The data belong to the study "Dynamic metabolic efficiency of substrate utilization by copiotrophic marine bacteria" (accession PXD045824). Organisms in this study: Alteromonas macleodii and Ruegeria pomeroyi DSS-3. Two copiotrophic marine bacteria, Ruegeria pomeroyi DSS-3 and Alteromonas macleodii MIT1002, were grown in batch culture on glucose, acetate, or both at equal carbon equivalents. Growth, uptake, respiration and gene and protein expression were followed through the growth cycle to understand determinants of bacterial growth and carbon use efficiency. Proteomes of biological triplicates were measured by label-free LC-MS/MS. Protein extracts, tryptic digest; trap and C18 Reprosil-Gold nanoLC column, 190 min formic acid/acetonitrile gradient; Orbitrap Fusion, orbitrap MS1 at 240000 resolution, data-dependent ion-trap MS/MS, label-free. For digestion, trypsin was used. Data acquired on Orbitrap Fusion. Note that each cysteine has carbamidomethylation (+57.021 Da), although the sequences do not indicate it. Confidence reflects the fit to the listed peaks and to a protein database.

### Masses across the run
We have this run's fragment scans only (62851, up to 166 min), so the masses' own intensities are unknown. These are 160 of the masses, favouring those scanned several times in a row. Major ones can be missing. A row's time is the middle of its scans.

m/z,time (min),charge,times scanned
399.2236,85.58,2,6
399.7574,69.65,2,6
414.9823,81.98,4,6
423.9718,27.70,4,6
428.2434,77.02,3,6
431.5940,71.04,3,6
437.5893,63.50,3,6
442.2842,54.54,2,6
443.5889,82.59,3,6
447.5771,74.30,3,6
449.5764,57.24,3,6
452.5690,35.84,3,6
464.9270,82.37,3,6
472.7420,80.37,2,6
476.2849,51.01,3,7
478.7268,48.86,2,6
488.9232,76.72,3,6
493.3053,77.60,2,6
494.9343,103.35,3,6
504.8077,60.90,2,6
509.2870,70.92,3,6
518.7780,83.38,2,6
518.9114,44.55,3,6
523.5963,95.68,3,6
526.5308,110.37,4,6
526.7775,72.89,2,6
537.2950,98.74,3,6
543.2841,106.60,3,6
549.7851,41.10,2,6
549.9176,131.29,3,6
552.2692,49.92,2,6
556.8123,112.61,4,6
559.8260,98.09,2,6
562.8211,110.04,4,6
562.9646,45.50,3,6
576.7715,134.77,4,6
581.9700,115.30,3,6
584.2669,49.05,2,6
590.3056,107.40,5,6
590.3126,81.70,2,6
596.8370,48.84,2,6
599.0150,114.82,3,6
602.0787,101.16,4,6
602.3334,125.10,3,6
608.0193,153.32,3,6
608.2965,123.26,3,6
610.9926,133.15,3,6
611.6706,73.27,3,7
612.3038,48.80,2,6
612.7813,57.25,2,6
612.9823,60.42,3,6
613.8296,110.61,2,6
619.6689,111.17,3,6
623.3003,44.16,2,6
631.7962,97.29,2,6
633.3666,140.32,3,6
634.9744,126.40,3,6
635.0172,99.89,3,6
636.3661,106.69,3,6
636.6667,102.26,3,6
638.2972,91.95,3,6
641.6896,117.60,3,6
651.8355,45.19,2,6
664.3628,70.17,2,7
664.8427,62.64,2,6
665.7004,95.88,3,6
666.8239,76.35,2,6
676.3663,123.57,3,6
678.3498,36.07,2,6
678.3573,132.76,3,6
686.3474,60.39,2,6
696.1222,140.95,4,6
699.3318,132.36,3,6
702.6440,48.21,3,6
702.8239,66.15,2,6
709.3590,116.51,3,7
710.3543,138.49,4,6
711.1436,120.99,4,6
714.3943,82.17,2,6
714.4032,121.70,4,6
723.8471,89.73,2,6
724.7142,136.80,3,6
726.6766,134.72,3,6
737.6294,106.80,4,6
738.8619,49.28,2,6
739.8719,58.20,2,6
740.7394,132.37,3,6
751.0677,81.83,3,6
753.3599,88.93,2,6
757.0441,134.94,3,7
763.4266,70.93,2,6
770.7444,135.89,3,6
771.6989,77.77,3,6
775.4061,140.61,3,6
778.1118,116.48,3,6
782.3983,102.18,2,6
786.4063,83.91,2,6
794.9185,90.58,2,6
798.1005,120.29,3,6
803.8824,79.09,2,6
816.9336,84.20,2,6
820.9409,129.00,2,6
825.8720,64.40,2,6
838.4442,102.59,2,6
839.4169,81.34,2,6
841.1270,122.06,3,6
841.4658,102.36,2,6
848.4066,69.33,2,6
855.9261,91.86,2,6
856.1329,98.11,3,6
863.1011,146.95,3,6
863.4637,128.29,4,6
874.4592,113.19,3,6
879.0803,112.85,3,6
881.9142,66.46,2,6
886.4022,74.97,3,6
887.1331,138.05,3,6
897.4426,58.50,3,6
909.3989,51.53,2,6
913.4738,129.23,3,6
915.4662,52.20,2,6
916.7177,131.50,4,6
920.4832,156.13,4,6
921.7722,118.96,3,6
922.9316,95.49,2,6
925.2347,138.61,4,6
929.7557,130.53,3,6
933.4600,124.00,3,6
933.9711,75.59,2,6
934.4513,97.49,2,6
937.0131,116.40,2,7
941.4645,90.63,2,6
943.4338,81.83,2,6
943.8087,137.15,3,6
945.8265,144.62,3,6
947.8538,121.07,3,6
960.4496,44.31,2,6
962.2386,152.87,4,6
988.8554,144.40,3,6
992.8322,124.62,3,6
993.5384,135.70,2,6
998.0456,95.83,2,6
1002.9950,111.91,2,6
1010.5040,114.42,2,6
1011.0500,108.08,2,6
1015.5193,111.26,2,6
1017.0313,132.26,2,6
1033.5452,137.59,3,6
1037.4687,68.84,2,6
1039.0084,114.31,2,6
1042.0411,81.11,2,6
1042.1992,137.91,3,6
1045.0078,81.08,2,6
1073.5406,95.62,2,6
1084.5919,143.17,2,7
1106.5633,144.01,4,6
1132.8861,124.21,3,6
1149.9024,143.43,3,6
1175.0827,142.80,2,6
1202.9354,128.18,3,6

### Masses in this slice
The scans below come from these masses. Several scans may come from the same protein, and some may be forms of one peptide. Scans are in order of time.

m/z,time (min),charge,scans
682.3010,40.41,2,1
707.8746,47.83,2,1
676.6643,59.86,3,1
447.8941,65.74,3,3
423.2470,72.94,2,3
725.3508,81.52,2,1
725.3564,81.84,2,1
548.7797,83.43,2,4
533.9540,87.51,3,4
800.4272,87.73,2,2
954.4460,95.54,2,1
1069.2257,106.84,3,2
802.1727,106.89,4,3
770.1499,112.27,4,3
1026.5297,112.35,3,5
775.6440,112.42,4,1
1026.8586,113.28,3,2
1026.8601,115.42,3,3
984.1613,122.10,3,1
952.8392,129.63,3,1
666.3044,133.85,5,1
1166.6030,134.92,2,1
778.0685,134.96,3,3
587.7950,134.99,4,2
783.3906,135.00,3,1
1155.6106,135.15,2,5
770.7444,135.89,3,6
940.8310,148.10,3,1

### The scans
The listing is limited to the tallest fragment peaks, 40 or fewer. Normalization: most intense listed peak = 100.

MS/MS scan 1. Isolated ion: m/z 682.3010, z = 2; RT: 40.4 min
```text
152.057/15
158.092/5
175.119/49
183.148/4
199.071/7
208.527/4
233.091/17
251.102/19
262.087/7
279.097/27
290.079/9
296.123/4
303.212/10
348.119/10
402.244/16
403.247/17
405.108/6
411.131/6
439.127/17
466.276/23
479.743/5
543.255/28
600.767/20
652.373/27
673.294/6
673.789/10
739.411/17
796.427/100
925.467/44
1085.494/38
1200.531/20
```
First choice: YDCEGSSVYKR (confidence 99%)
Protein: Uncharacterized protein (SPO1094a, V5V0J3)
Annotation:
796.427 y_7
175.119 y_1
925.467 y_8
1085.494 y_9
543.255 y_9²⁺
652.373 y_5
279.097 b_2
466.276 y_3
1200.531 y_10
600.767 y_10²⁺
251.102 a_2
739.411 y_6
439.127 b_3
303.212 y_2
673.789 parent-NH3²⁺
290.079 int. CE
262.087 int. CE-CO
673.294 parent-H2O²⁺
411.131 a_3
405.108 int. DCE
158.092 y_1-NH3

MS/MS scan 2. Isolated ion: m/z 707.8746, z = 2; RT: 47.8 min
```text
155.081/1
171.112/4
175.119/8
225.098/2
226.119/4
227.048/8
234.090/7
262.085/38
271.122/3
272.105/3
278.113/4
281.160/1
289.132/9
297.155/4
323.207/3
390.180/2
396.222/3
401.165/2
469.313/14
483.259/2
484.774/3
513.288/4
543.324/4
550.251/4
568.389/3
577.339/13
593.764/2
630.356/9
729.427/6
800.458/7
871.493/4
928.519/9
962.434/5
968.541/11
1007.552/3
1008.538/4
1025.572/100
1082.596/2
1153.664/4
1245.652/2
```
First choice: TCKPGAAVSPSALR (confidence 99%)
Protein: Uncharacterized protein (SPO1094a, V5V0J3)
Annotation:
1025.572 y_11
262.085 b_2
577.339 y_12²⁺
289.132 int. CK
630.356 y_6
928.519 y_10
175.119 y_1
800.458 y_8
234.090 a_2
729.427 y_7
1153.664 y_12
543.324 y_5
297.155 int. PGAA
513.288 y_11²⁺
226.119 int. PGA
871.493 y_9
171.112 int. AV
1008.538 y_11-NH3
1007.552 y_11-H2O
396.222 int. PGAAV
390.180 b_3
483.259 int. PGAAVS
155.081 int. PG

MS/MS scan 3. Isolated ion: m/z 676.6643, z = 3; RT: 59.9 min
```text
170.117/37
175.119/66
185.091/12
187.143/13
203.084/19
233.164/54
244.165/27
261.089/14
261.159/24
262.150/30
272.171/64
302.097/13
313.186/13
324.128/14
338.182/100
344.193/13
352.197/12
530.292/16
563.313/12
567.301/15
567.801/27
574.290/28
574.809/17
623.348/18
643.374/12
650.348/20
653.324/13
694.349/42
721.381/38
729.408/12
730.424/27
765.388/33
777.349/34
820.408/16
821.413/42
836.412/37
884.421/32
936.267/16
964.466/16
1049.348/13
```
First choice: IFTLHADHEQN[Deamidated]ASTSTVR (confidence 90%)
Protein: Citrate synthase (gltA, Q5LRH1)
Annotation:
175.119 y_1
233.164 a_2
721.381 y_7
836.412 y_8
777.349 y_14²⁺
884.421 y_16²⁺
261.159 b_2
650.348 y_6
964.466 y_9
324.128 int. HAD
344.193 b_3-H2O
563.313 y_5
352.197 y_7-H2O²⁺

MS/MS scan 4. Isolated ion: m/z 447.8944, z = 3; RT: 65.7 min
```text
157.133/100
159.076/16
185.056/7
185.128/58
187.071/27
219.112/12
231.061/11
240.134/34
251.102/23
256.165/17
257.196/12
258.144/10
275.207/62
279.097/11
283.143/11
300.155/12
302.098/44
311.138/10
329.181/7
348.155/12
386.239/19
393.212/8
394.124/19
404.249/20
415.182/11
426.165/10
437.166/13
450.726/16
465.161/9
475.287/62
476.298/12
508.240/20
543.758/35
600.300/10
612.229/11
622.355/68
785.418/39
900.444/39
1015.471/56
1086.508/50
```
First choice: AALADDYFAEKK (confidence 99%)
Protein: Citrate synthase (gltA, Q5LRH1)
Annotation:
157.133 int. AL-CO
622.355 y_5
475.287 y_4
275.207 y_2
185.128 int. AL
1015.471 y_8
1086.508 y_9
302.098 int. ADD
785.418 y_6
900.444 y_7
543.758 y_9²⁺
240.134 int. EK-H2O
187.071 int. AD
251.102 int. DY-CO
508.240 y_8²⁺
404.249 y_3
386.239 y_3-H2O
394.124 int. DDY
256.165 b_3
450.726 y_7²⁺
159.076 int. AD-CO
219.112 int. FA
348.155 int. FAE
300.155 int. LAD
257.196 y_2-H2O
415.182 int. LADD
283.143 int. YF-CO
279.097 int. DY
231.061 int. DD
426.165 int. DYF
600.300 y_10²⁺
258.144 int. EK
311.138 int. YF
465.161 int. ADDY
393.212 y_6²⁺
329.181 int. AEK

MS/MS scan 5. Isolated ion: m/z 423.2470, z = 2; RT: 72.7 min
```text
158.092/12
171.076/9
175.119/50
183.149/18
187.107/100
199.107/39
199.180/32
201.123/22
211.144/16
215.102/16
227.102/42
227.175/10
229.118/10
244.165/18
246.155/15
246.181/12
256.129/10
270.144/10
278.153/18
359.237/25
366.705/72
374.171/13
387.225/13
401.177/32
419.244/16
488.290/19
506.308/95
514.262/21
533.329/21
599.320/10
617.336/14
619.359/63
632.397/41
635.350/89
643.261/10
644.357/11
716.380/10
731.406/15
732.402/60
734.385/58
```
First choice: IPEFIAR (confidence 99%)
Protein: Citrate synthase (gltA, Q5LRH1)
Annotation:
506.308 y_4
635.350 y_5
366.705 y_6²⁺
732.402 y_6
175.119 y_1
359.237 y_3
183.149 a_2
211.144 b_2
246.155 y_2
617.336 y_5-H2O
374.171 int. PEF
158.092 y_1-NH3

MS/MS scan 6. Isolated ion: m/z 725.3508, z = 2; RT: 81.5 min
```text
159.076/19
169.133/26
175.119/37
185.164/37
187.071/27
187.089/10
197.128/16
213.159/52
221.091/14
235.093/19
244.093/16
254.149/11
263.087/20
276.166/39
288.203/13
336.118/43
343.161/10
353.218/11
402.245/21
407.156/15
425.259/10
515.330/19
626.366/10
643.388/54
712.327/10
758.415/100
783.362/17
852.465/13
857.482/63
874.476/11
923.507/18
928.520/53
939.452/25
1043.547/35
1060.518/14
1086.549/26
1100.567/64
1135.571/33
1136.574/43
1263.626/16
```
First choice: GEYGDAVDQLNIR (confidence 99%)
Protein: Uncharacterized protein (SPO1094a, V5V0J3)
Annotation:
758.415 y_6
1100.567 y_10
857.482 y_7
643.388 y_5
928.520 y_8
336.118 int. YGD
175.119 y_1
1043.547 y_9
187.071 b_2
402.245 y_3
515.330 y_4
159.076 a_2
244.093 int. DQ
1263.626 y_11
407.156 b_4
221.091 int. YG
288.203 y_2
343.161 int. VDQ
626.366 y_5-NH3
Probable second peptide in the scan: VIVPVGVAYGTDTR, 2+, precursor 723.90. Ions: b_2 213.159, y_2 276.166, y_6 712.327, y_7 783.362, y_9 939.452, y_11 1135.571

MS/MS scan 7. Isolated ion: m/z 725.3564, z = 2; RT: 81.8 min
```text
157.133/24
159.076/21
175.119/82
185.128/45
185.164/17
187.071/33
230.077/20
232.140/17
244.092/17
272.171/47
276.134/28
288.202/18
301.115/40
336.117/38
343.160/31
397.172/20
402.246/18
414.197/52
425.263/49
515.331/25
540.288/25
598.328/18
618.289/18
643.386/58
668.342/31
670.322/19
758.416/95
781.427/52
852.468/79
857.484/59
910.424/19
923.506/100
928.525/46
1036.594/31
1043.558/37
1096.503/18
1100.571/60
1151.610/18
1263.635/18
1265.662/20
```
The same precursor as scan 6 and at about the same time. Shared peaks include that scan's y_4, y_5, y_6, y_7, y_8, y_9, y_10 and y_11.
First choice: GEYGDAVDQLNIR (confidence 90%)
Protein: Uncharacterized protein (SPO1094a, V5V0J3)
Annotation:
758.416 y_6
175.119 y_1
1100.571 y_10
857.484 y_7
643.386 y_5
414.197 int. AVDQ
928.525 y_8
336.117 int. YGD
1043.558 y_9
187.071 b_2
343.160 int. VDQ
515.331 y_4
159.076 a_2
1263.635 y_11
288.202 y_2
402.246 y_3
244.092 int. GDA

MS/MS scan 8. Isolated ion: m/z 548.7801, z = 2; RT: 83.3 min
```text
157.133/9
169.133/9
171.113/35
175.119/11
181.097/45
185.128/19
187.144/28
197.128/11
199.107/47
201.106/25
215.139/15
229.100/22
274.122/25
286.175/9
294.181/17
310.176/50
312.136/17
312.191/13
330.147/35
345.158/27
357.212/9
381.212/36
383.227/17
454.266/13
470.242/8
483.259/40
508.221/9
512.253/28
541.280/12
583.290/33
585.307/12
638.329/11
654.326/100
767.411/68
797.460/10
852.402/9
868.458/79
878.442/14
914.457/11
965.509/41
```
First choice: MPTIAAMAYK (confidence 99%)
Protein: Citrate synthase (gltA, Q5LRH1)
Annotation:
654.326 y_6
868.458 y_8
767.411 y_7
310.176 y_2
199.107 int. PT
181.097 int. PT-H2O
965.509 y_9
483.259 y_9²⁺
381.212 y_3
171.113 int. PT-CO
330.147 b_3
583.290 y_5
512.253 y_4
187.144 int. TI-CO
345.158 int. AAMA
201.106 a_2
274.122 int. AAM
229.100 b_2
185.128 int. IA
294.181 int. PTI-H2O
312.136 b_3-H2O
383.227 int. PTIA
215.139 int. TI
312.191 int. PTI
454.266 int. PTIAA
585.307 b_6
197.128 int. TI-H2O
357.212 int. TIAA
286.175 int. TIA
157.133 int. IA-CO

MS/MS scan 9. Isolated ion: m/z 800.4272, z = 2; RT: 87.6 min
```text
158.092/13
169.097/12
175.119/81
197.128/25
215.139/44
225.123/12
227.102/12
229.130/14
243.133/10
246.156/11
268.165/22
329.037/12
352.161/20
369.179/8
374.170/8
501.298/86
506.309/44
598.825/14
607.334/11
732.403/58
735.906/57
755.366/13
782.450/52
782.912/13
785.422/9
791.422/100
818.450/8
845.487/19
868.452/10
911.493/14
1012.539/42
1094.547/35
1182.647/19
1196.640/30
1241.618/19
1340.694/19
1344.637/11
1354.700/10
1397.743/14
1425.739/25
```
Relative to scan 5, the neutral mass is about 754.36 Da heavier. Shared peaks include that scan's y_1, y_2, y_4 and y_6.
First choice: EIGSPDRIPEFIAR (confidence 99%)
Protein: Citrate synthase (gltA, Q5LRH1)
Annotation:
791.422 parent-H2O²⁺
501.298 y_8²⁺
175.119 y_1
732.403 y_6
735.906 y_13²⁺
215.139 a_2
506.309 y_4
1094.547 b_10
1196.640 y_10-NH3
1425.739 b_13
1241.618 b_11
1340.694 y_12-NH3
845.487 y_7
229.130 y_2-NH3
598.825 y_10-NH3²⁺
1397.743 a_13
158.092 y_1-NH3
755.366 b_7
225.123 b_2-H2O
227.102 int. PE
246.156 y_2
607.334 y_10²⁺
243.133 b_2
868.452 b_8
1354.700 b_12
369.179 b_4-H2O
374.170 int. PEF

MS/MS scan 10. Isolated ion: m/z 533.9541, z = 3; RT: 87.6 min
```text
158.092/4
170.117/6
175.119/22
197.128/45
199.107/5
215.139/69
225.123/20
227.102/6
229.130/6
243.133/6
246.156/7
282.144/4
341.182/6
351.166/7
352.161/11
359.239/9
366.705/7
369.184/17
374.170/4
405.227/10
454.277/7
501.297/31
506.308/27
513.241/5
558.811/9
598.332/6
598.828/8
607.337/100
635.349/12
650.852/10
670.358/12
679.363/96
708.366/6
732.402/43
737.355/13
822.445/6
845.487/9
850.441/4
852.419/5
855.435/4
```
The same neutral mass as scan 9, in a different charge state and at about the same time. The peaks in common include that scan's b_2, y_1, y_2, y_4, y_6, y_7, y_8²⁺ and y_10²⁺.
First choice: EIGSPDRIPEFIAR (confidence 99%)
Protein: Citrate synthase (gltA, Q5LRH1)
Annotation:
607.337 y_10²⁺
679.363 y_12²⁺
215.139 a_2
732.402 y_6
501.297 y_8²⁺
506.308 y_4
175.119 y_1
225.123 b_2-H2O
737.355 b_7-H2O
635.349 y_5
670.358 y_12-H2O²⁺
650.852 y_11²⁺
558.811 y_9²⁺
845.487 y_7
359.239 y_3
598.828 y_10-NH3²⁺
366.705 y_6²⁺
246.156 y_2
227.102 int. PE
229.130 y_2-NH3
708.366 int. PDRIPE
598.332 y_10-H2O²⁺
243.133 b_2
199.107 int. PE-CO
374.170 int. PEF
282.144 b_3-H2O
158.092 y_1-NH3
850.441 b_8-H2O

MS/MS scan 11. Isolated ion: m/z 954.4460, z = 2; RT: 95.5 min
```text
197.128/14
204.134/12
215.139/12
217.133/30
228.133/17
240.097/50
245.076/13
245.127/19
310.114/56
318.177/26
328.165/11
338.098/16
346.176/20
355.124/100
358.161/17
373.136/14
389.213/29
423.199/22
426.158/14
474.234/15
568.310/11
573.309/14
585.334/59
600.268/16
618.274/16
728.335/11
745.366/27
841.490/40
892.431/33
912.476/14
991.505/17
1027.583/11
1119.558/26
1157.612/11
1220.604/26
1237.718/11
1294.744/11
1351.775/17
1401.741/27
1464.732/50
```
First choice: EQDAPFTGAVFCPVANGK (confidence 99%)
Protein: Uncharacterized protein (SPO1094a, V5V0J3)
Annotation:
355.124 b_3-H2O
585.334 y_6
1464.732 y_14
240.097 b_2-H2O
892.431 y_8
217.133 int. PF-CO
389.213 y_4
745.366 y_7
1119.558 y_11
318.177 y_3
1220.604 y_12
346.176 int. PFT
245.127 int. PF
991.505 y_9
228.133 int. GAV
474.234 int. PFTGA
426.158 b_4-H2O
197.128 int. PV
373.136 b_3
204.134 y_2
568.310 y_6-NH3
728.335 y_7-NH3
328.165 int. PFT-H2O

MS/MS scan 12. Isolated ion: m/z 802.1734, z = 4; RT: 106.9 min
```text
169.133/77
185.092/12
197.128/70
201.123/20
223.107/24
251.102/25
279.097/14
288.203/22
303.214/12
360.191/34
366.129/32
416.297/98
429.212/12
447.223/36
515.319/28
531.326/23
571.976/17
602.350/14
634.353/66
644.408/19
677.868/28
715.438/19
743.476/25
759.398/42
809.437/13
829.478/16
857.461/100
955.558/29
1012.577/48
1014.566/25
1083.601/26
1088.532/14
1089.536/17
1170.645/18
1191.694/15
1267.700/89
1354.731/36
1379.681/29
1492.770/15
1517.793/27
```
First choice: KTATLSLNGQSYDLPVYSPSAGPDVIDIRK (confidence 99%)
Protein: Citrate synthase (gltA, Q5LRH1)
Annotation:
857.461 y_16²⁺
416.297 y_3
1267.700 y_12
169.133 int. PV-CO
197.128 int. PV
634.353 y_12²⁺
1012.577 y_9
759.398 y_14²⁺
447.223 int. PVYS
1354.731 y_13
360.191 int. PVY
366.129 int. SYD
955.558 y_8
1379.681 b_13
677.868 y_13²⁺
515.319 b_5
1517.793 y_14
743.476 y_6
1014.566 b_10
251.102 int. SY
223.107 int. SY-CO
531.326 y_4
201.123 int. LS
715.438 b_7
644.408 y_5
1170.645 y_11
571.976 y_16³⁺
829.478 b_8
1492.770 b_14
602.350 b_6
279.097 int. YD
185.092 int. SP
303.214 y_2

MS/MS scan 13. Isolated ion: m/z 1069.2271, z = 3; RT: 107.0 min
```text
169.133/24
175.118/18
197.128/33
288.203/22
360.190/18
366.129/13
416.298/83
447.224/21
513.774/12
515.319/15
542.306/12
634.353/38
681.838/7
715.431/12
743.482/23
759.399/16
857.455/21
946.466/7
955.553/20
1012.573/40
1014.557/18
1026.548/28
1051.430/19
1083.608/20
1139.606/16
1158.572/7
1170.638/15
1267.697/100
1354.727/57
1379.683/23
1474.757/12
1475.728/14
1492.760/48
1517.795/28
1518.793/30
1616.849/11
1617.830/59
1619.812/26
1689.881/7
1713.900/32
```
The same neutral mass as scan 12, in a different charge state and at about the same time. Recurring here: that scan's y_9, y_11, y_12, y_12²⁺, y_13, y_14, y_14²⁺ and y_16²⁺.
First choice: KTATLSLNGQSYDLPVYSPSAGPDVIDIRK (confidence 99%)
Protein: Citrate synthase (gltA, Q5LRH1)
Annotation:
1267.697 y_12
416.298 y_3
1354.727 y_13
1492.760 b_14
1012.573 y_9
634.353 y_12²⁺
197.128 int. PV
1713.900 y_16
1518.793 y_14+i
1517.795 y_14
169.133 int. PV-CO
743.482 y_6
1379.683 b_13
447.224 int. PVYS
857.455 y_16²⁺
1083.608 y_10
955.553 y_8
360.190 int. PVY
1014.557 b_10
759.399 y_14²⁺
515.319 b_5
1170.638 y_11
1475.728 b_14-NH3
366.129 int. SYD
542.306 y_10²⁺
715.431 b_7
1474.757 b_14-H2O
1616.849 y_15
681.838 b_13-NH3²⁺

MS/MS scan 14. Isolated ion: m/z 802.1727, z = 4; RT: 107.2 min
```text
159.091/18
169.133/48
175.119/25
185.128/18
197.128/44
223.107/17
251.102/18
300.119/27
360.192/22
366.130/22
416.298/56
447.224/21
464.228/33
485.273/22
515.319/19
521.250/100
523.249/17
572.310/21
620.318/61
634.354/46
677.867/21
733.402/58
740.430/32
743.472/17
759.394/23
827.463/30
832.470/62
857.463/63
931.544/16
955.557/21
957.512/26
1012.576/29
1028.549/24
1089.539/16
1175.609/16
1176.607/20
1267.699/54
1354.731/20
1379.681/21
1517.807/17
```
The same neutral mass as scan 13, in a different charge state and at about the same time. Recurring here: that scan's y_8, y_9, y_12, y_12²⁺, y_13, y_14, y_14²⁺ and y_16²⁺.
First choice: KTATLSLNGQSYDLPVYSPSAGPDVIDIRK (confidence 90%)
Protein: Citrate synthase (gltA, Q5LRH1)
Annotation:
857.463 y_16²⁺
416.298 y_3
1267.699 y_12
634.354 y_12²⁺
1012.576 y_9
759.394 y_14²⁺
366.130 int. SYD
360.192 int. PVY
447.224 int. PVYS
1379.681 b_13
677.867 y_13²⁺
955.557 y_8
1354.731 y_13
515.319 b_5
743.472 y_6
1517.807 y_14
Probable second peptide in the scan: AALKDAGISPSDVDEVVLVGGMTR, 3+, precursor 800.75. Ions: y_1 175.119, y_4 464.228, y_5 521.250, y_6 620.318, y_7 733.402, b_8 740.430, b_9 827.463, y_8 832.470, y_9 931.544, y_11 1175.609

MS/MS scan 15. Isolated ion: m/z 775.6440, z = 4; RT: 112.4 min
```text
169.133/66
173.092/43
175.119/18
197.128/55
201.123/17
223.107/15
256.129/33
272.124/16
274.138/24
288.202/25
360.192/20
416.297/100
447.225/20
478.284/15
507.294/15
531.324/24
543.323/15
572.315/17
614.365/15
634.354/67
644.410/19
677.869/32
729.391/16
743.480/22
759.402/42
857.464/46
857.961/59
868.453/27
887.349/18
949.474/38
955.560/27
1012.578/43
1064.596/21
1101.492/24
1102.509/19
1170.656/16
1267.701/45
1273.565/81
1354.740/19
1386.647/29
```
Against scan 13, the neutral mass is about 106.11 Da lighter. Recurring here: that scan's y_8, y_9, y_11, y_12, y_12²⁺, y_13, y_14²⁺ and y_16²⁺. Moved by the same mass: scan 13's b_13 to 1273.565 (b_12 here), b_14 to 1386.647 (b_13 here).
First choice: TATLSLNGQSYDLPVYSPSAGPDVIDIRK with a sodium ion in place of a proton (+21.982 Da); the site is not settled (confidence 90%)
Protein: Citrate synthase (gltA, Q5LRH1)
Annotation:
416.297 y_3
1273.565 b_12
634.354 y_12²⁺
169.133 int. PV-CO
857.961 y_16²⁺+i
197.128 int. PV
857.464 y_16²⁺
1267.701 y_12
1012.578 y_9
173.092 b_2
759.402 y_14²⁺
256.129 b_3-H2O
677.869 y_13²⁺
1386.647 b_13
868.453 b_9-H2O
955.560 y_8
531.324 y_4
274.138 b_3
743.480 y_6
360.192 int. PVY
447.225 int. D[Cation:Na]LPV
644.410 y_5
1354.740 y_13
201.123 int. LS
272.124 int. SPS
1170.656 y_11
478.284 y_8²⁺

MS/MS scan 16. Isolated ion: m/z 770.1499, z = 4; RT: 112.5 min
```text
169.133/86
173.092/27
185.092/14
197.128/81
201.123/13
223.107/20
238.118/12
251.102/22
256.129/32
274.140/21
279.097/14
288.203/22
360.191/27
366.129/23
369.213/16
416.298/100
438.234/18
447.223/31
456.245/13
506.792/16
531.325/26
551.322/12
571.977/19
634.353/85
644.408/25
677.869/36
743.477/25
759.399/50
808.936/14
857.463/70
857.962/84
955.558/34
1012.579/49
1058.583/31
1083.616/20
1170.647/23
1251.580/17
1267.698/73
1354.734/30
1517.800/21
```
Relative to scan 15, the neutral mass is about 21.98 Da lighter. Recurring here: scan 15's y_9, y_11, y_12, y_12²⁺, y_13, y_13²⁺, y_14²⁺ and y_16²⁺. Shifted by that mass: scan 15's b_12 to 1251.580.
First choice: TATLSLNGQSYDLPVYSPSAGPDVIDIRK (confidence 99%)
Protein: Citrate synthase (gltA, Q5LRH1)
Annotation:
416.298 y_3
169.133 int. PV-CO
634.353 y_12²⁺
857.962 y_16²⁺+i
197.128 int. PV
1267.698 y_12
857.463 y_16²⁺
759.399 y_14²⁺
1012.579 y_9
677.869 y_13²⁺
955.558 y_8
256.129 b_3-H2O
447.223 int. PVYS
1354.734 y_13
360.191 int. PVY
173.092 b_2
531.325 y_4
743.477 y_6
644.408 y_5
1170.647 y_11
366.129 int. SYD
251.102 int. SY
274.140 b_3
1517.800 y_14
1083.616 y_10
223.107 int. SY-CO
571.977 y_16³⁺
1251.580 b_12
369.213 b_4-H2O
506.792 y_9²⁺
279.097 int. YD
185.092 int. SP
808.936 y_15²⁺
456.245 b_5-H2O
201.123 int. LS

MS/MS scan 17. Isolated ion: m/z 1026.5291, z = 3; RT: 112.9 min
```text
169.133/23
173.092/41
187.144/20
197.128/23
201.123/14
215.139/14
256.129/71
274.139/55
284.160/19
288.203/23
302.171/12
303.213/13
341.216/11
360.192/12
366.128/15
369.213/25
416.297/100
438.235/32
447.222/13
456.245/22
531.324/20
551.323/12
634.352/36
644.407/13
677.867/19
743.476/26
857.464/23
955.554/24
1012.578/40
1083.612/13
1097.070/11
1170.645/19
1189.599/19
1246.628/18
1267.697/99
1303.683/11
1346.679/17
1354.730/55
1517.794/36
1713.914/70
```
The same neutral mass as scan 16, in a different charge state and at about the same time. Recurring here: that scan's y_10, y_11, y_12, y_12²⁺, y_13, y_13²⁺, y_14 and y_16²⁺.
First choice: TATLSLNGQSYDLPVYSPSAGPDVIDIRK (confidence 99%)
Protein: Citrate synthase (gltA, Q5LRH1)
Annotation:
416.297 y_3
1267.697 y_12
256.129 b_3-H2O
1713.914 y_16
274.139 b_3
1354.730 y_13
173.092 b_2
1012.578 y_9
634.352 y_12²⁺
1517.794 y_14
743.476 y_6
369.213 b_4-H2O
955.554 y_8
169.133 int. PV-CO
197.128 int. PV
857.464 y_16²⁺
456.245 b_5-H2O
531.324 y_4
187.144 int. TL-CO
284.160 int. TLS-H2O
1170.645 y_11
677.867 y_13²⁺
366.128 int. SYD
215.139 int. TL
201.123 int. LS
1083.612 y_10
447.222 int. PVYS
644.407 y_5
303.213 y_2
302.171 int. TLS
360.192 int. PVY

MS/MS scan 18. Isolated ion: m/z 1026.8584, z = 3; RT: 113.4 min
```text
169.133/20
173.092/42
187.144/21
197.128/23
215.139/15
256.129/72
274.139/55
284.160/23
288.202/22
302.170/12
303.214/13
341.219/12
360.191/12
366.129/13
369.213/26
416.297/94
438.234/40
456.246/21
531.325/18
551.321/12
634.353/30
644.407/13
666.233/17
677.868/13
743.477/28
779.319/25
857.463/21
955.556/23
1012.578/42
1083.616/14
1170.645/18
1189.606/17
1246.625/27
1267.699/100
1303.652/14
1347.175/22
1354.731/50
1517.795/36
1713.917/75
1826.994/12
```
First choice: TATLSLN[Deamidated]GQSYDLPVYSPSAGPDVIDIRK (confidence 45%) / TATLSLNGQ[Deamidated]SYDLPVYSPSAGPDVIDIRK (confidence 20%)
These differ only in where the modification sits.
Protein: Citrate synthase (gltA, Q5LRH1), if the peptide is right
Annotation for the first candidate:
1267.699 y_12
416.297 y_3
1713.917 y_16
256.129 b_3-H2O
274.139 b_3
1354.731 y_13
173.092 b_2
1012.578 y_9
1517.795 y_14
634.353 y_12²⁺
743.477 y_6
1246.625 y_23²⁺
369.213 b_4-H2O
197.128 int. PV
955.556 y_8
284.160 int. TLS-H2O
456.246 b_5-H2O
857.463 y_16²⁺
187.144 int. TL-CO
169.133 int. PV-CO
531.325 y_4
1170.645 y_11
215.139 int. TL
1083.616 y_10
644.407 y_5
303.214 y_2
366.129 int. SYD
677.868 y_13²⁺
302.170 int. TLS
360.191 int. PVY
1826.994 y_17

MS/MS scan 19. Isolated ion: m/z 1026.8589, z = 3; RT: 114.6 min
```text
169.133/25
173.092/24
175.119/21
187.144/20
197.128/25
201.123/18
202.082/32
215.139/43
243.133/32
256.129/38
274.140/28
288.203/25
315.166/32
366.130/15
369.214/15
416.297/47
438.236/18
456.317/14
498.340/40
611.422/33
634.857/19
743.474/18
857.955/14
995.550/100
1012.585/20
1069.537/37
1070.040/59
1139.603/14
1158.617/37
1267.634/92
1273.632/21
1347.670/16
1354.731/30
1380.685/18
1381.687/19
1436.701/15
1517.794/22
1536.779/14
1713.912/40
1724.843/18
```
Compared with scan 16, the neutral mass is about 0.98 Da heavier. Shared peaks include scan 16's b_2, b_3, y_3, y_6, y_9, y_13 and y_14.
First choice: TATLSLN[Deamidated]GQSYDLPVYSPSAGPDVIDIRK (confidence 70%)
Protein: Citrate synthase (gltA, Q5LRH1), if the peptide is right
Annotation:
995.550 y_9-NH3
416.297 y_3
1713.912 y_16
256.129 b_3-H2O
1354.731 y_13
274.140 b_3
173.092 b_2
1517.794 y_14
1012.585 y_9
1724.843 b_16
743.474 y_6
366.130 int. SYD
369.214 b_4-H2O

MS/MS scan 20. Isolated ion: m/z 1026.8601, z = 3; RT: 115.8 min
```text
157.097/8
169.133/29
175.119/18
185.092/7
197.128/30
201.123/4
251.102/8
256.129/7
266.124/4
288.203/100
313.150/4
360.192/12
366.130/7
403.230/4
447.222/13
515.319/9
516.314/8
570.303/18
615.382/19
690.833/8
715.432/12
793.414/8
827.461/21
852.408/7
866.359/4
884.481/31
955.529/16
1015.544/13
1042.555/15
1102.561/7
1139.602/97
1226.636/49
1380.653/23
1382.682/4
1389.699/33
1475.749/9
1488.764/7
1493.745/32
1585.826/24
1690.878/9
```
First choice: KTATLSLN[Deamidated]GQSYDLPVYSPSAGPDVIDIR (confidence 90%) / KTATLSLNGQ[Deamidated]SYDLPVYSPSAGPDVIDIR (confidence 5%)
These differ only in where the modification sits.
Protein: Citrate synthase (gltA, Q5LRH1)
Annotation for the first candidate:
288.203 y_2
1139.602 y_11
1226.636 y_12
1389.699 y_13
1493.745 b_14
884.481 y_8
197.128 int. PV
169.133 int. PV-CO
1585.826 y_15
1380.653 b_13
827.461 y_7
615.382 y_5
570.303 y_11²⁺
175.119 y_1
955.529 y_9
1042.555 y_10
447.222 int. PVYS
1015.544 b_10
715.432 b_7
360.192 int. PVY
515.319 b_5
1475.749 y_28²⁺
516.314 y_4
251.102 int. SY
690.833 b_13²⁺
793.414 y_15²⁺
157.097 int. SP-CO
366.130 int. SYD
185.092 int. SP
1488.764 y_14
1102.561 b_11
256.129 int. PSA
201.123 int. LS
403.230 y_3
313.150 int. PSAG

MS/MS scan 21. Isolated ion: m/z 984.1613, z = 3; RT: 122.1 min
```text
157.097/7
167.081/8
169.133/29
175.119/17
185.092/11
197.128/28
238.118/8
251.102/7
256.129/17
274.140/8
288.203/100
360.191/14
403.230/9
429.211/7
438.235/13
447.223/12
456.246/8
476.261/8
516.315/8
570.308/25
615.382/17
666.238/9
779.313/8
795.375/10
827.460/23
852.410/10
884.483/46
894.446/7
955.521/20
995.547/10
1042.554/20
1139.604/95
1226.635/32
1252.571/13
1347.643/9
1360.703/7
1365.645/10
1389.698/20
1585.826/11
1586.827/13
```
Compared with scan 20, this peptide measures about 128.10 Da lighter. Shared peaks include that scan's y_8, y_9, y_10, y_11, y_11²⁺, y_12, y_13 and y_15. Shifted by that mass: that scan's b_13 to 1252.571 (b_12 here), b_14 to 1365.645 (b_13 here).
First choice: TATLSLN[Deamidated]GQSYDLPVYSPSAGPDVIDIR (confidence 85%)
Protein: Citrate synthase (gltA, Q5LRH1)
Annotation:
288.203 y_2
1139.604 y_11
884.483 y_8
1226.635 y_12
169.133 int. PV-CO
197.128 int. PV
570.308 y_11²⁺
827.460 y_7
1042.554 y_10
955.521 y_9
1389.698 y_13
175.119 y_1
615.382 y_5
256.129 b_3-H2O
360.191 int. PVY
1586.827 y_15+i
1252.571 b_12
447.223 int. PVYS
185.092 int. SP
1585.826 y_15
1365.645 b_13
1347.643 b_13-H2O
403.230 y_3
274.140 b_3
167.081 int. SP-H2O
516.315 y_4
456.246 b_5-H2O
251.102 int. SY
157.097 int. SP-CO

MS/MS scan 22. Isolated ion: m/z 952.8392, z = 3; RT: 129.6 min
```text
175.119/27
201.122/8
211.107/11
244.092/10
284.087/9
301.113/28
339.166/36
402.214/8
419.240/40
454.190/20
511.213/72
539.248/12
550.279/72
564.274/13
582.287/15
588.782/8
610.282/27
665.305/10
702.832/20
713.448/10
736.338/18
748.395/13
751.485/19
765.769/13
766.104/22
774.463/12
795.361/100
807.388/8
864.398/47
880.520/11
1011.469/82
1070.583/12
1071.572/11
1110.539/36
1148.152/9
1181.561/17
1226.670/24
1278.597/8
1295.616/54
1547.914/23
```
First choice: ATVM[Oxidation]KQSADEVLDLLGVENNPILATAK (confidence 60%)
Protein: Citrate synthase (gltA, Q5LRH1), if the peptide is right
Annotation:
1226.670 y_12
702.832 b_13²⁺
539.248 b_10²⁺
1070.583 y_10
713.448 y_7
588.782 b_11²⁺
201.122 y_2-NH3

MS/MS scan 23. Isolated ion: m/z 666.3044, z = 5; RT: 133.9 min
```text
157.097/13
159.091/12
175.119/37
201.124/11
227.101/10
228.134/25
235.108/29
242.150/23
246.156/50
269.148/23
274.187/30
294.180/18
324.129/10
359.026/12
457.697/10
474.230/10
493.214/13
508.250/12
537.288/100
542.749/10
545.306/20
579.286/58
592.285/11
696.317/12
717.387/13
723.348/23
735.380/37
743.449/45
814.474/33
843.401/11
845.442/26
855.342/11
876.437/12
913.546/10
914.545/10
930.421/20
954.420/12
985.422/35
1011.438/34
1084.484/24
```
First choice: DAHPMATMVGVVGAMSAFYHDSTDIADPHQR (confidence 90%)
Protein: Citrate synthase (gltA, Q5LRH1)
Annotation:
537.288 y_4
175.119 y_1
1011.438 b_10
228.134 int. VGA
723.348 y_6
269.148 y_4²⁺
930.421 y_16²⁺
954.420 b_9
696.317 y_12²⁺
855.342 b_8
324.129 b_3
Probable second peptide in the scan: REDSPDVDAVVAGIIADVR, 3+, precursor 666.35. Ions: y_2 274.187, y_8 814.474, y_9 913.546, b_9 985.422, b_10 1084.484

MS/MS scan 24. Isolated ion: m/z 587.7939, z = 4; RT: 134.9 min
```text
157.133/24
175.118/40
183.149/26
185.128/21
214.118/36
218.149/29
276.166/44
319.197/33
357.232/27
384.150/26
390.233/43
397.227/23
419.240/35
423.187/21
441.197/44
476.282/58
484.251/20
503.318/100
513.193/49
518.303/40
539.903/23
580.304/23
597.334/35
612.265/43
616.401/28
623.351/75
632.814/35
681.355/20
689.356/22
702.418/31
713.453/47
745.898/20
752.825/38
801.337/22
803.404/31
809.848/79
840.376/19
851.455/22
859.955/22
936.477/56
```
First choice: QSADEVLDLLGVENNPILATAK and a calcium ion in place of two protons (+37.947 Da), position not fixed by the fragments (confidence 90%)
Protein: Citrate synthase (gltA, Q5LRH1)
Annotation:
503.318 y_5
513.193 b_5-H2O
713.453 y_7
612.265 b_6-H2O
390.233 y_4
632.814 y_12²⁺
319.197 y_3
803.404 y_15²⁺
218.149 y_2
616.401 y_6
357.232 y_7²⁺
384.150 b_4-H2O
157.133 int. LA-CO
689.356 y_13²⁺
859.955 y_16²⁺
185.128 int. LA
745.898 y_14²⁺
840.376 b_8-H2O

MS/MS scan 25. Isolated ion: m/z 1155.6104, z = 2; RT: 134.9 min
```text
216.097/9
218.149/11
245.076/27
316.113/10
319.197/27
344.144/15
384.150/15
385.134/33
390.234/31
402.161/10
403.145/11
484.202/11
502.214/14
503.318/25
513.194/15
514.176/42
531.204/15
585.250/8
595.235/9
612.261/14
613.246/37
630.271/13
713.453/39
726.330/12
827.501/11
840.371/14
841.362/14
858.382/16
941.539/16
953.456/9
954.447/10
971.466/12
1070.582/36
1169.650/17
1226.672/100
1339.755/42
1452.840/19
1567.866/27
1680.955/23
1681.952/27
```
Compared with scan 24, the neutral mass is about 37.94 Da lighter. Recurring here: that scan's y_2, y_3, y_4, y_5 and y_7.
First choice: QSADEVLDLLGVENNPILATAK (confidence 99%)
Protein: Citrate synthase (gltA, Q5LRH1)
Annotation:
1226.672 y_12
514.176 b_5-NH3
1339.755 y_13
713.453 y_7
613.246 b_6-NH3
1070.582 y_10
385.134 b_4-NH3
390.234 y_4
1681.952 y_16+i
245.076 int. DE
1567.866 y_15
319.197 y_3
503.318 y_5
1680.955 y_16
1452.840 y_14
1169.650 y_11
858.382 b_8
941.539 y_9
531.204 b_5
513.194 b_5-H2O
344.144 int. DEV
384.150 b_4-H2O
612.261 b_6-H2O
840.371 b_8-H2O
841.362 b_8-NH3
630.271 b_6
726.330 b_7-NH3
971.466 b_9
403.145 int. SADE
218.149 y_2
827.501 y_8
316.113 int. ADE
402.161 b_4
954.447 b_9-NH3
216.097 b_2
953.456 b_9-H2O

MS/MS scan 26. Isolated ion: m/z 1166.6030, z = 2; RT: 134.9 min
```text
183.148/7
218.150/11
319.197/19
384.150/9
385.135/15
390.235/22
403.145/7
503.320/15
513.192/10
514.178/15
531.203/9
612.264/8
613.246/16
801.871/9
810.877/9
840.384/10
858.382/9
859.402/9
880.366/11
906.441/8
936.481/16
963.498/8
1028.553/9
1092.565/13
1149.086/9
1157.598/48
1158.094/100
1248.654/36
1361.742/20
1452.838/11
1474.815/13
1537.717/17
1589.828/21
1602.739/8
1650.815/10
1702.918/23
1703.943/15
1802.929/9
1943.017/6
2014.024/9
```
Compared with scan 25, the neutral mass is about 21.99 Da heavier. Shared peaks include scan 25's b_5, b_8, y_2, y_3, y_4 and y_5. Moved by the same mass: that scan's y_10 to 1092.565, y_12 to 1248.654, y_13 to 1361.742, y_14 to 1474.815, y_16 to 1702.918.
First choice: QSADEVLDLLGVENNPILATAK with a sodium ion in place of a proton (+21.982 Da) (unlocalised) (confidence 90%)
Protein: Citrate synthase (gltA, Q5LRH1)
Annotation:
1158.094 parent-NH3²⁺
1157.598 parent-H2O²⁺
1248.654 y_12
1702.918 y_16
390.235 y_4
1361.742 y_13
319.197 y_3
613.246 b_6-NH3
385.135 b_4-NH3
503.320 y_5
514.178 b_5-NH3
1474.815 y_14
1092.565 y_10
218.150 y_2
513.192 b_5-H2O
531.203 b_5
858.382 b_8
2014.024 b_19
384.150 b_4-H2O
612.264 b_6-H2O
403.145 int. SADE

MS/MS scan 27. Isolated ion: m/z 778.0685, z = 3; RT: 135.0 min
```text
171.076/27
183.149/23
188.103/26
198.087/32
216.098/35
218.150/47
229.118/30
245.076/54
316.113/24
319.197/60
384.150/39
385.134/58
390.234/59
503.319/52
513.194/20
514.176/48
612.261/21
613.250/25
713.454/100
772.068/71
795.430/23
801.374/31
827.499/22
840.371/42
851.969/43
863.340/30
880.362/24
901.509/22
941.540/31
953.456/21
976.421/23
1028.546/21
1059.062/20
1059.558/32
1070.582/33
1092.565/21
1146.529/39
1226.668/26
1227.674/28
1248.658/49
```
Same neutral mass as scan 26, in a different charge state and at about the same time. Shared peaks include that scan's y_2, y_3, y_4, y_5, y_10 and y_12.
First choice: QSADEVLDLLGVENNPILATAK with a sodium ion in place of a proton (+21.982 Da); the site is not settled (confidence 90%)
Protein: Citrate synthase (gltA, Q5LRH1)
Annotation:
713.454 y_7
772.068 parent-H2O³⁺
319.197 y_3
390.234 y_4
385.134 b_4-NH3
245.076 int. DE
503.319 y_5
1248.658 y_12
514.176 b_5-NH3
218.150 y_2
851.969 y_16²⁺
840.371 b_8-H2O
384.150 b_4-H2O
216.098 b_2
198.087 b_2-H2O
1059.558 y_20²⁺+i
941.540 y_9
229.118 int. EV
188.103 a_2
613.250 b_6-NH3
316.113 int. ADE
795.430 y_15²⁺
901.509 y_17²⁺
827.499 y_8
612.261 b_6-H2O
953.456 b_9-H2O
1092.565 y_10
1059.062 y_20²⁺
513.194 b_5-H2O

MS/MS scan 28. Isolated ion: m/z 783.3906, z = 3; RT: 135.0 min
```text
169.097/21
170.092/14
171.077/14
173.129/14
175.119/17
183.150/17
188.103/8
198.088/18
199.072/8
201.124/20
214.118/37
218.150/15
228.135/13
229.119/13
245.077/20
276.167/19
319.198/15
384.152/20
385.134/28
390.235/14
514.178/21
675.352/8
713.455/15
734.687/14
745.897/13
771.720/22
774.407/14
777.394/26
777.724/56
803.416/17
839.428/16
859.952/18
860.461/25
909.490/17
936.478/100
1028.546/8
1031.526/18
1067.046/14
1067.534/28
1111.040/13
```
First choice: QSADEVLDLLGVENNPILATAK with a calcium ion in place of two protons (+37.947 Da) (unlocalised) (confidence 40%)
Protein: Citrate synthase (gltA, Q5LRH1), if the peptide is right
Annotation:
777.724 parent-NH3³⁺
385.134 b_4-NH3
777.394 parent-H2O³⁺
860.461 y_16²⁺+i
514.178 b_5-NH3
245.077 int. DE
201.124 y_2-NH3
384.152 b_4-H2O
859.952 y_16²⁺
1031.526 y_19²⁺
198.088 b_2-H2O
909.490 y_17²⁺
803.416 y_15²⁺
218.150 y_2
713.455 y_7
319.198 y_3
1067.046 y_20²⁺
390.235 y_4
229.119 int. EV
199.072 b_2-NH3
188.103 a_2

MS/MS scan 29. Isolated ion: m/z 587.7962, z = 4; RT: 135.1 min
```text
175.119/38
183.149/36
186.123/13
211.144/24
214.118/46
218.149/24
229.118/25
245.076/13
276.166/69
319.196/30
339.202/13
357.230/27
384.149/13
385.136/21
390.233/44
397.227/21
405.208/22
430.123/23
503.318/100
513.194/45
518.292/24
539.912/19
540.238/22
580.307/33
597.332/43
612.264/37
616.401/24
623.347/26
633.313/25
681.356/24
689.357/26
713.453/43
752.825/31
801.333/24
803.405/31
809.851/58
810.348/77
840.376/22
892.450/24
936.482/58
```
First choice: QSADEVLDLLGVENNPILATAK with a calcium ion in place of two protons (+37.947 Da) (unlocalised) (confidence 40%)
Protein: Citrate synthase (gltA, Q5LRH1), if the peptide is right
Annotation:
503.318 y_5
513.194 b_5-H2O
390.233 y_4
713.453 y_7
612.264 b_6-H2O
803.405 y_15²⁺
319.196 y_3
357.230 y_7²⁺
689.357 y_13²⁺
616.401 y_6
218.149 y_2
840.376 b_8-H2O
385.136 b_4-NH3
384.149 b_4-H2O

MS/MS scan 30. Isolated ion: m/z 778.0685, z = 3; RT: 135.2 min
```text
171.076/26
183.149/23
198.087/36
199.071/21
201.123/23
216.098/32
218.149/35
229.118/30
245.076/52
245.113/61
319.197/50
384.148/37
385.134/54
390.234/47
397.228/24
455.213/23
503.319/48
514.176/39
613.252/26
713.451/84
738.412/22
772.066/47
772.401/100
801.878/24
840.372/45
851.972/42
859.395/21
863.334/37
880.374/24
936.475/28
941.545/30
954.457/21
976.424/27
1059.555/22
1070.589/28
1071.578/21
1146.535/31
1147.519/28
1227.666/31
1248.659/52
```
First choice: QSADEVLDLLGVENNPILATAK with a sodium ion in place of a proton (+21.982 Da) (unlocalised) (confidence 40%)
Protein: Citrate synthase (gltA, Q5LRH1), if the peptide is right
Annotation:
772.401 parent-NH3³⁺
713.451 y_7
385.134 b_4-NH3
1248.659 y_12
245.076 int. DE
319.197 y_3
503.319 y_5
772.066 parent-H2O³⁺
390.234 y_4
840.372 b_8-H2O
851.972 y_16²⁺
514.176 b_5-NH3
384.148 b_4-H2O
198.087 b_2-H2O
218.149 y_2
216.098 b_2
229.118 int. EV
941.545 y_9
613.252 b_6-NH3
201.123 y_2-NH3
199.071 b_2-NH3

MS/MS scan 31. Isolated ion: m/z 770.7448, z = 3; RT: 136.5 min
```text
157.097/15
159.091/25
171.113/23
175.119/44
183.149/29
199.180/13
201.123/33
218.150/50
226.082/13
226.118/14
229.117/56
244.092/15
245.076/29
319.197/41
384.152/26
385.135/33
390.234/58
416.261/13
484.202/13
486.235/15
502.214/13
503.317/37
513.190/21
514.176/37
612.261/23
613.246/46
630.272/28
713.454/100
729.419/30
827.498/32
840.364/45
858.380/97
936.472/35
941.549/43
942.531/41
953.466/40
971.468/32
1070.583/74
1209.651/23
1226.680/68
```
The same neutral mass as scan 25, at another charge, but 2 min later. Shared peaks include scan 25's y_3, y_4, y_5, y_7, y_8, y_9, y_10 and y_12.
First choice: QSADEVLDLLGVENNPILATAK (confidence 99%)
Protein: Citrate synthase (gltA, Q5LRH1)
Annotation:
713.454 y_7
858.380 b_8
1070.583 y_10
1226.680 y_12
390.234 y_4
229.117 int. EV
218.150 y_2
613.246 b_6-NH3
941.549 y_9
319.197 y_3
514.176 b_5-NH3
503.317 y_5
385.135 b_4-NH3
201.123 y_2-NH3
971.468 b_9
827.498 y_8
245.076 int. DE
630.272 b_6
384.152 b_4-H2O
171.113 int. LG
612.261 b_6-H2O
1209.651 y_12-NH3
513.190 b_5-H2O
157.097 int. GV
244.092 int. EN
226.082 int. EN-H2O

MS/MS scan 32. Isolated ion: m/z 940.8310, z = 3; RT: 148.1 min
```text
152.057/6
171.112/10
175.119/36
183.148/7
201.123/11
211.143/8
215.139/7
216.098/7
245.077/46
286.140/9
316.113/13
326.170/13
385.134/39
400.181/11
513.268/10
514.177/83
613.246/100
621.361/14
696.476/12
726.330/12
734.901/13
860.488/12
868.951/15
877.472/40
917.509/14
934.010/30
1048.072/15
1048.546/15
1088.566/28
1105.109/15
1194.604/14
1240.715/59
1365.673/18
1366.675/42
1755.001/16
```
First choice: [Gln->pyro-Glu]-QSADEVLDLLGVENNPILATAKELER (confidence 90%)
Protein: Citrate synthase (gltA, Q5LRH1)
Annotation:
613.246 b_6
514.177 b_5
1240.715 y_11
245.077 int. DE
877.472 y_16²⁺
385.134 b_4
175.119 y_1
934.010 y_17²⁺
1048.072 y_19²⁺
917.509 y_8
316.113 int. ADE
734.901 y_13²⁺
726.330 b_7
400.181 int. GVEN
171.112 int. LG
286.140 int. GVE
211.143 int. PI
183.148 int. PI-CO

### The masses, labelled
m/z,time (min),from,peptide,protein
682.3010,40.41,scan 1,YDCEGSSVYKR,Uncharacterized protein (V5V0J3)
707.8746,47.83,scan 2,TCKPGAAVSPSALR,Uncharacterized protein (V5V0J3)
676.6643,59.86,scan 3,IFTLHADHEQN[Deamidated]ASTSTVR,gltA
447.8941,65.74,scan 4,AALADDYFAEKK,gltA
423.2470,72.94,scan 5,IPEFIAR,gltA
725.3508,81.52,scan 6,GEYGDAVDQLNIR,Uncharacterized protein (V5V0J3)
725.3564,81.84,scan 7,GEYGDAVDQLNIR,Uncharacterized protein (V5V0J3)
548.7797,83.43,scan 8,MPTIAAMAYK,gltA
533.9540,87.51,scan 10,EIGSPDRIPEFIAR,gltA
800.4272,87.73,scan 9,EIGSPDRIPEFIAR,gltA
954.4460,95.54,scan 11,EQDAPFTGAVFCPVANGK,Uncharacterized protein (V5V0J3)
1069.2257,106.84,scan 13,KTATLSLNGQSYDLPVYSPSAGPDVIDIRK,gltA
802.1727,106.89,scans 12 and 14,KTATLSLNGQSYDLPVYSPSAGPDVIDIRK,gltA
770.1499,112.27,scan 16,TATLSLNGQSYDLPVYSPSAGPDVIDIRK,gltA
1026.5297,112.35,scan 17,TATLSLNGQSYDLPVYSPSAGPDVIDIRK,gltA
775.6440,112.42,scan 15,TATLSLNGQSYDLPVYSPSAGPDVIDIRK with a sodium ion in place of a proton (+21.982 Da); the site is not settled,gltA
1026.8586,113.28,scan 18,TATLSLN[Deamidated]GQSYDLPVYSPSAGPDVIDIRK (only a guess),"gltA, if the peptide is right"
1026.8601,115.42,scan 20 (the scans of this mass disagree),KTATLSLN[Deamidated]GQSYDLPVYSPSAGPDVIDIR (site uncertain),gltA
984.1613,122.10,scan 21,TATLSLN[Deamidated]GQSYDLPVYSPSAGPDVIDIR,gltA
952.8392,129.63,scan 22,ATVM[Oxidation]KQSADEVLDLLGVENNPILATAK (uncertain),"gltA, if the peptide is right"
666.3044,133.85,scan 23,DAHPMATMVGVVGAMSAFYHDSTDIADPHQR,gltA
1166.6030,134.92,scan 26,"QSADEVLDLLGVENNPILATAK, carrying a sodium ion in place of a proton (+21.982 Da) at an undetermined site",gltA
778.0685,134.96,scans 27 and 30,"QSADEVLDLLGVENNPILATAK and a sodium ion in place of a proton (+21.982 Da), position not fixed by the fragments",gltA
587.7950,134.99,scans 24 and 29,QSADEVLDLLGVENNPILATAK with a calcium ion in place of two protons (+37.947 Da) (unlocalised),gltA
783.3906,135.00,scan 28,QSADEVLDLLGVENNPILATAK with a calcium ion in place of two protons (+37.947 Da) (unlocalised) (only a guess),"gltA, if the peptide is right"
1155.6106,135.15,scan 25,QSADEVLDLLGVENNPILATAK,gltA
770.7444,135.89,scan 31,QSADEVLDLLGVENNPILATAK,gltA
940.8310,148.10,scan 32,[Gln->pyro-Glu]-QSADEVLDLLGVENNPILATAKELER,gltA

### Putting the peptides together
- Scans 1, 2, 6, 7 and 11: 4 peptides of Uncharacterized protein (SPO1094a, V5V0J3). These scans cover residues 22-39, 139-151 and 158-182 of its 185 residues.
- Scans 3, 4, 5, 8, 9, 10, 12, 13, 14, 15, 16, 17, 20, 21, 23, 24, 25, 26, 27, 31 and 32: 12 peptides of Citrate synthase (gltA, Q5LRH1). These scans cover residues 6-35, 130-160, 171-180, 225-242, 280-293 and 323-360 of its 431 residues. Scans 18, 19, 22, 28, 29 and 30 may belong here too.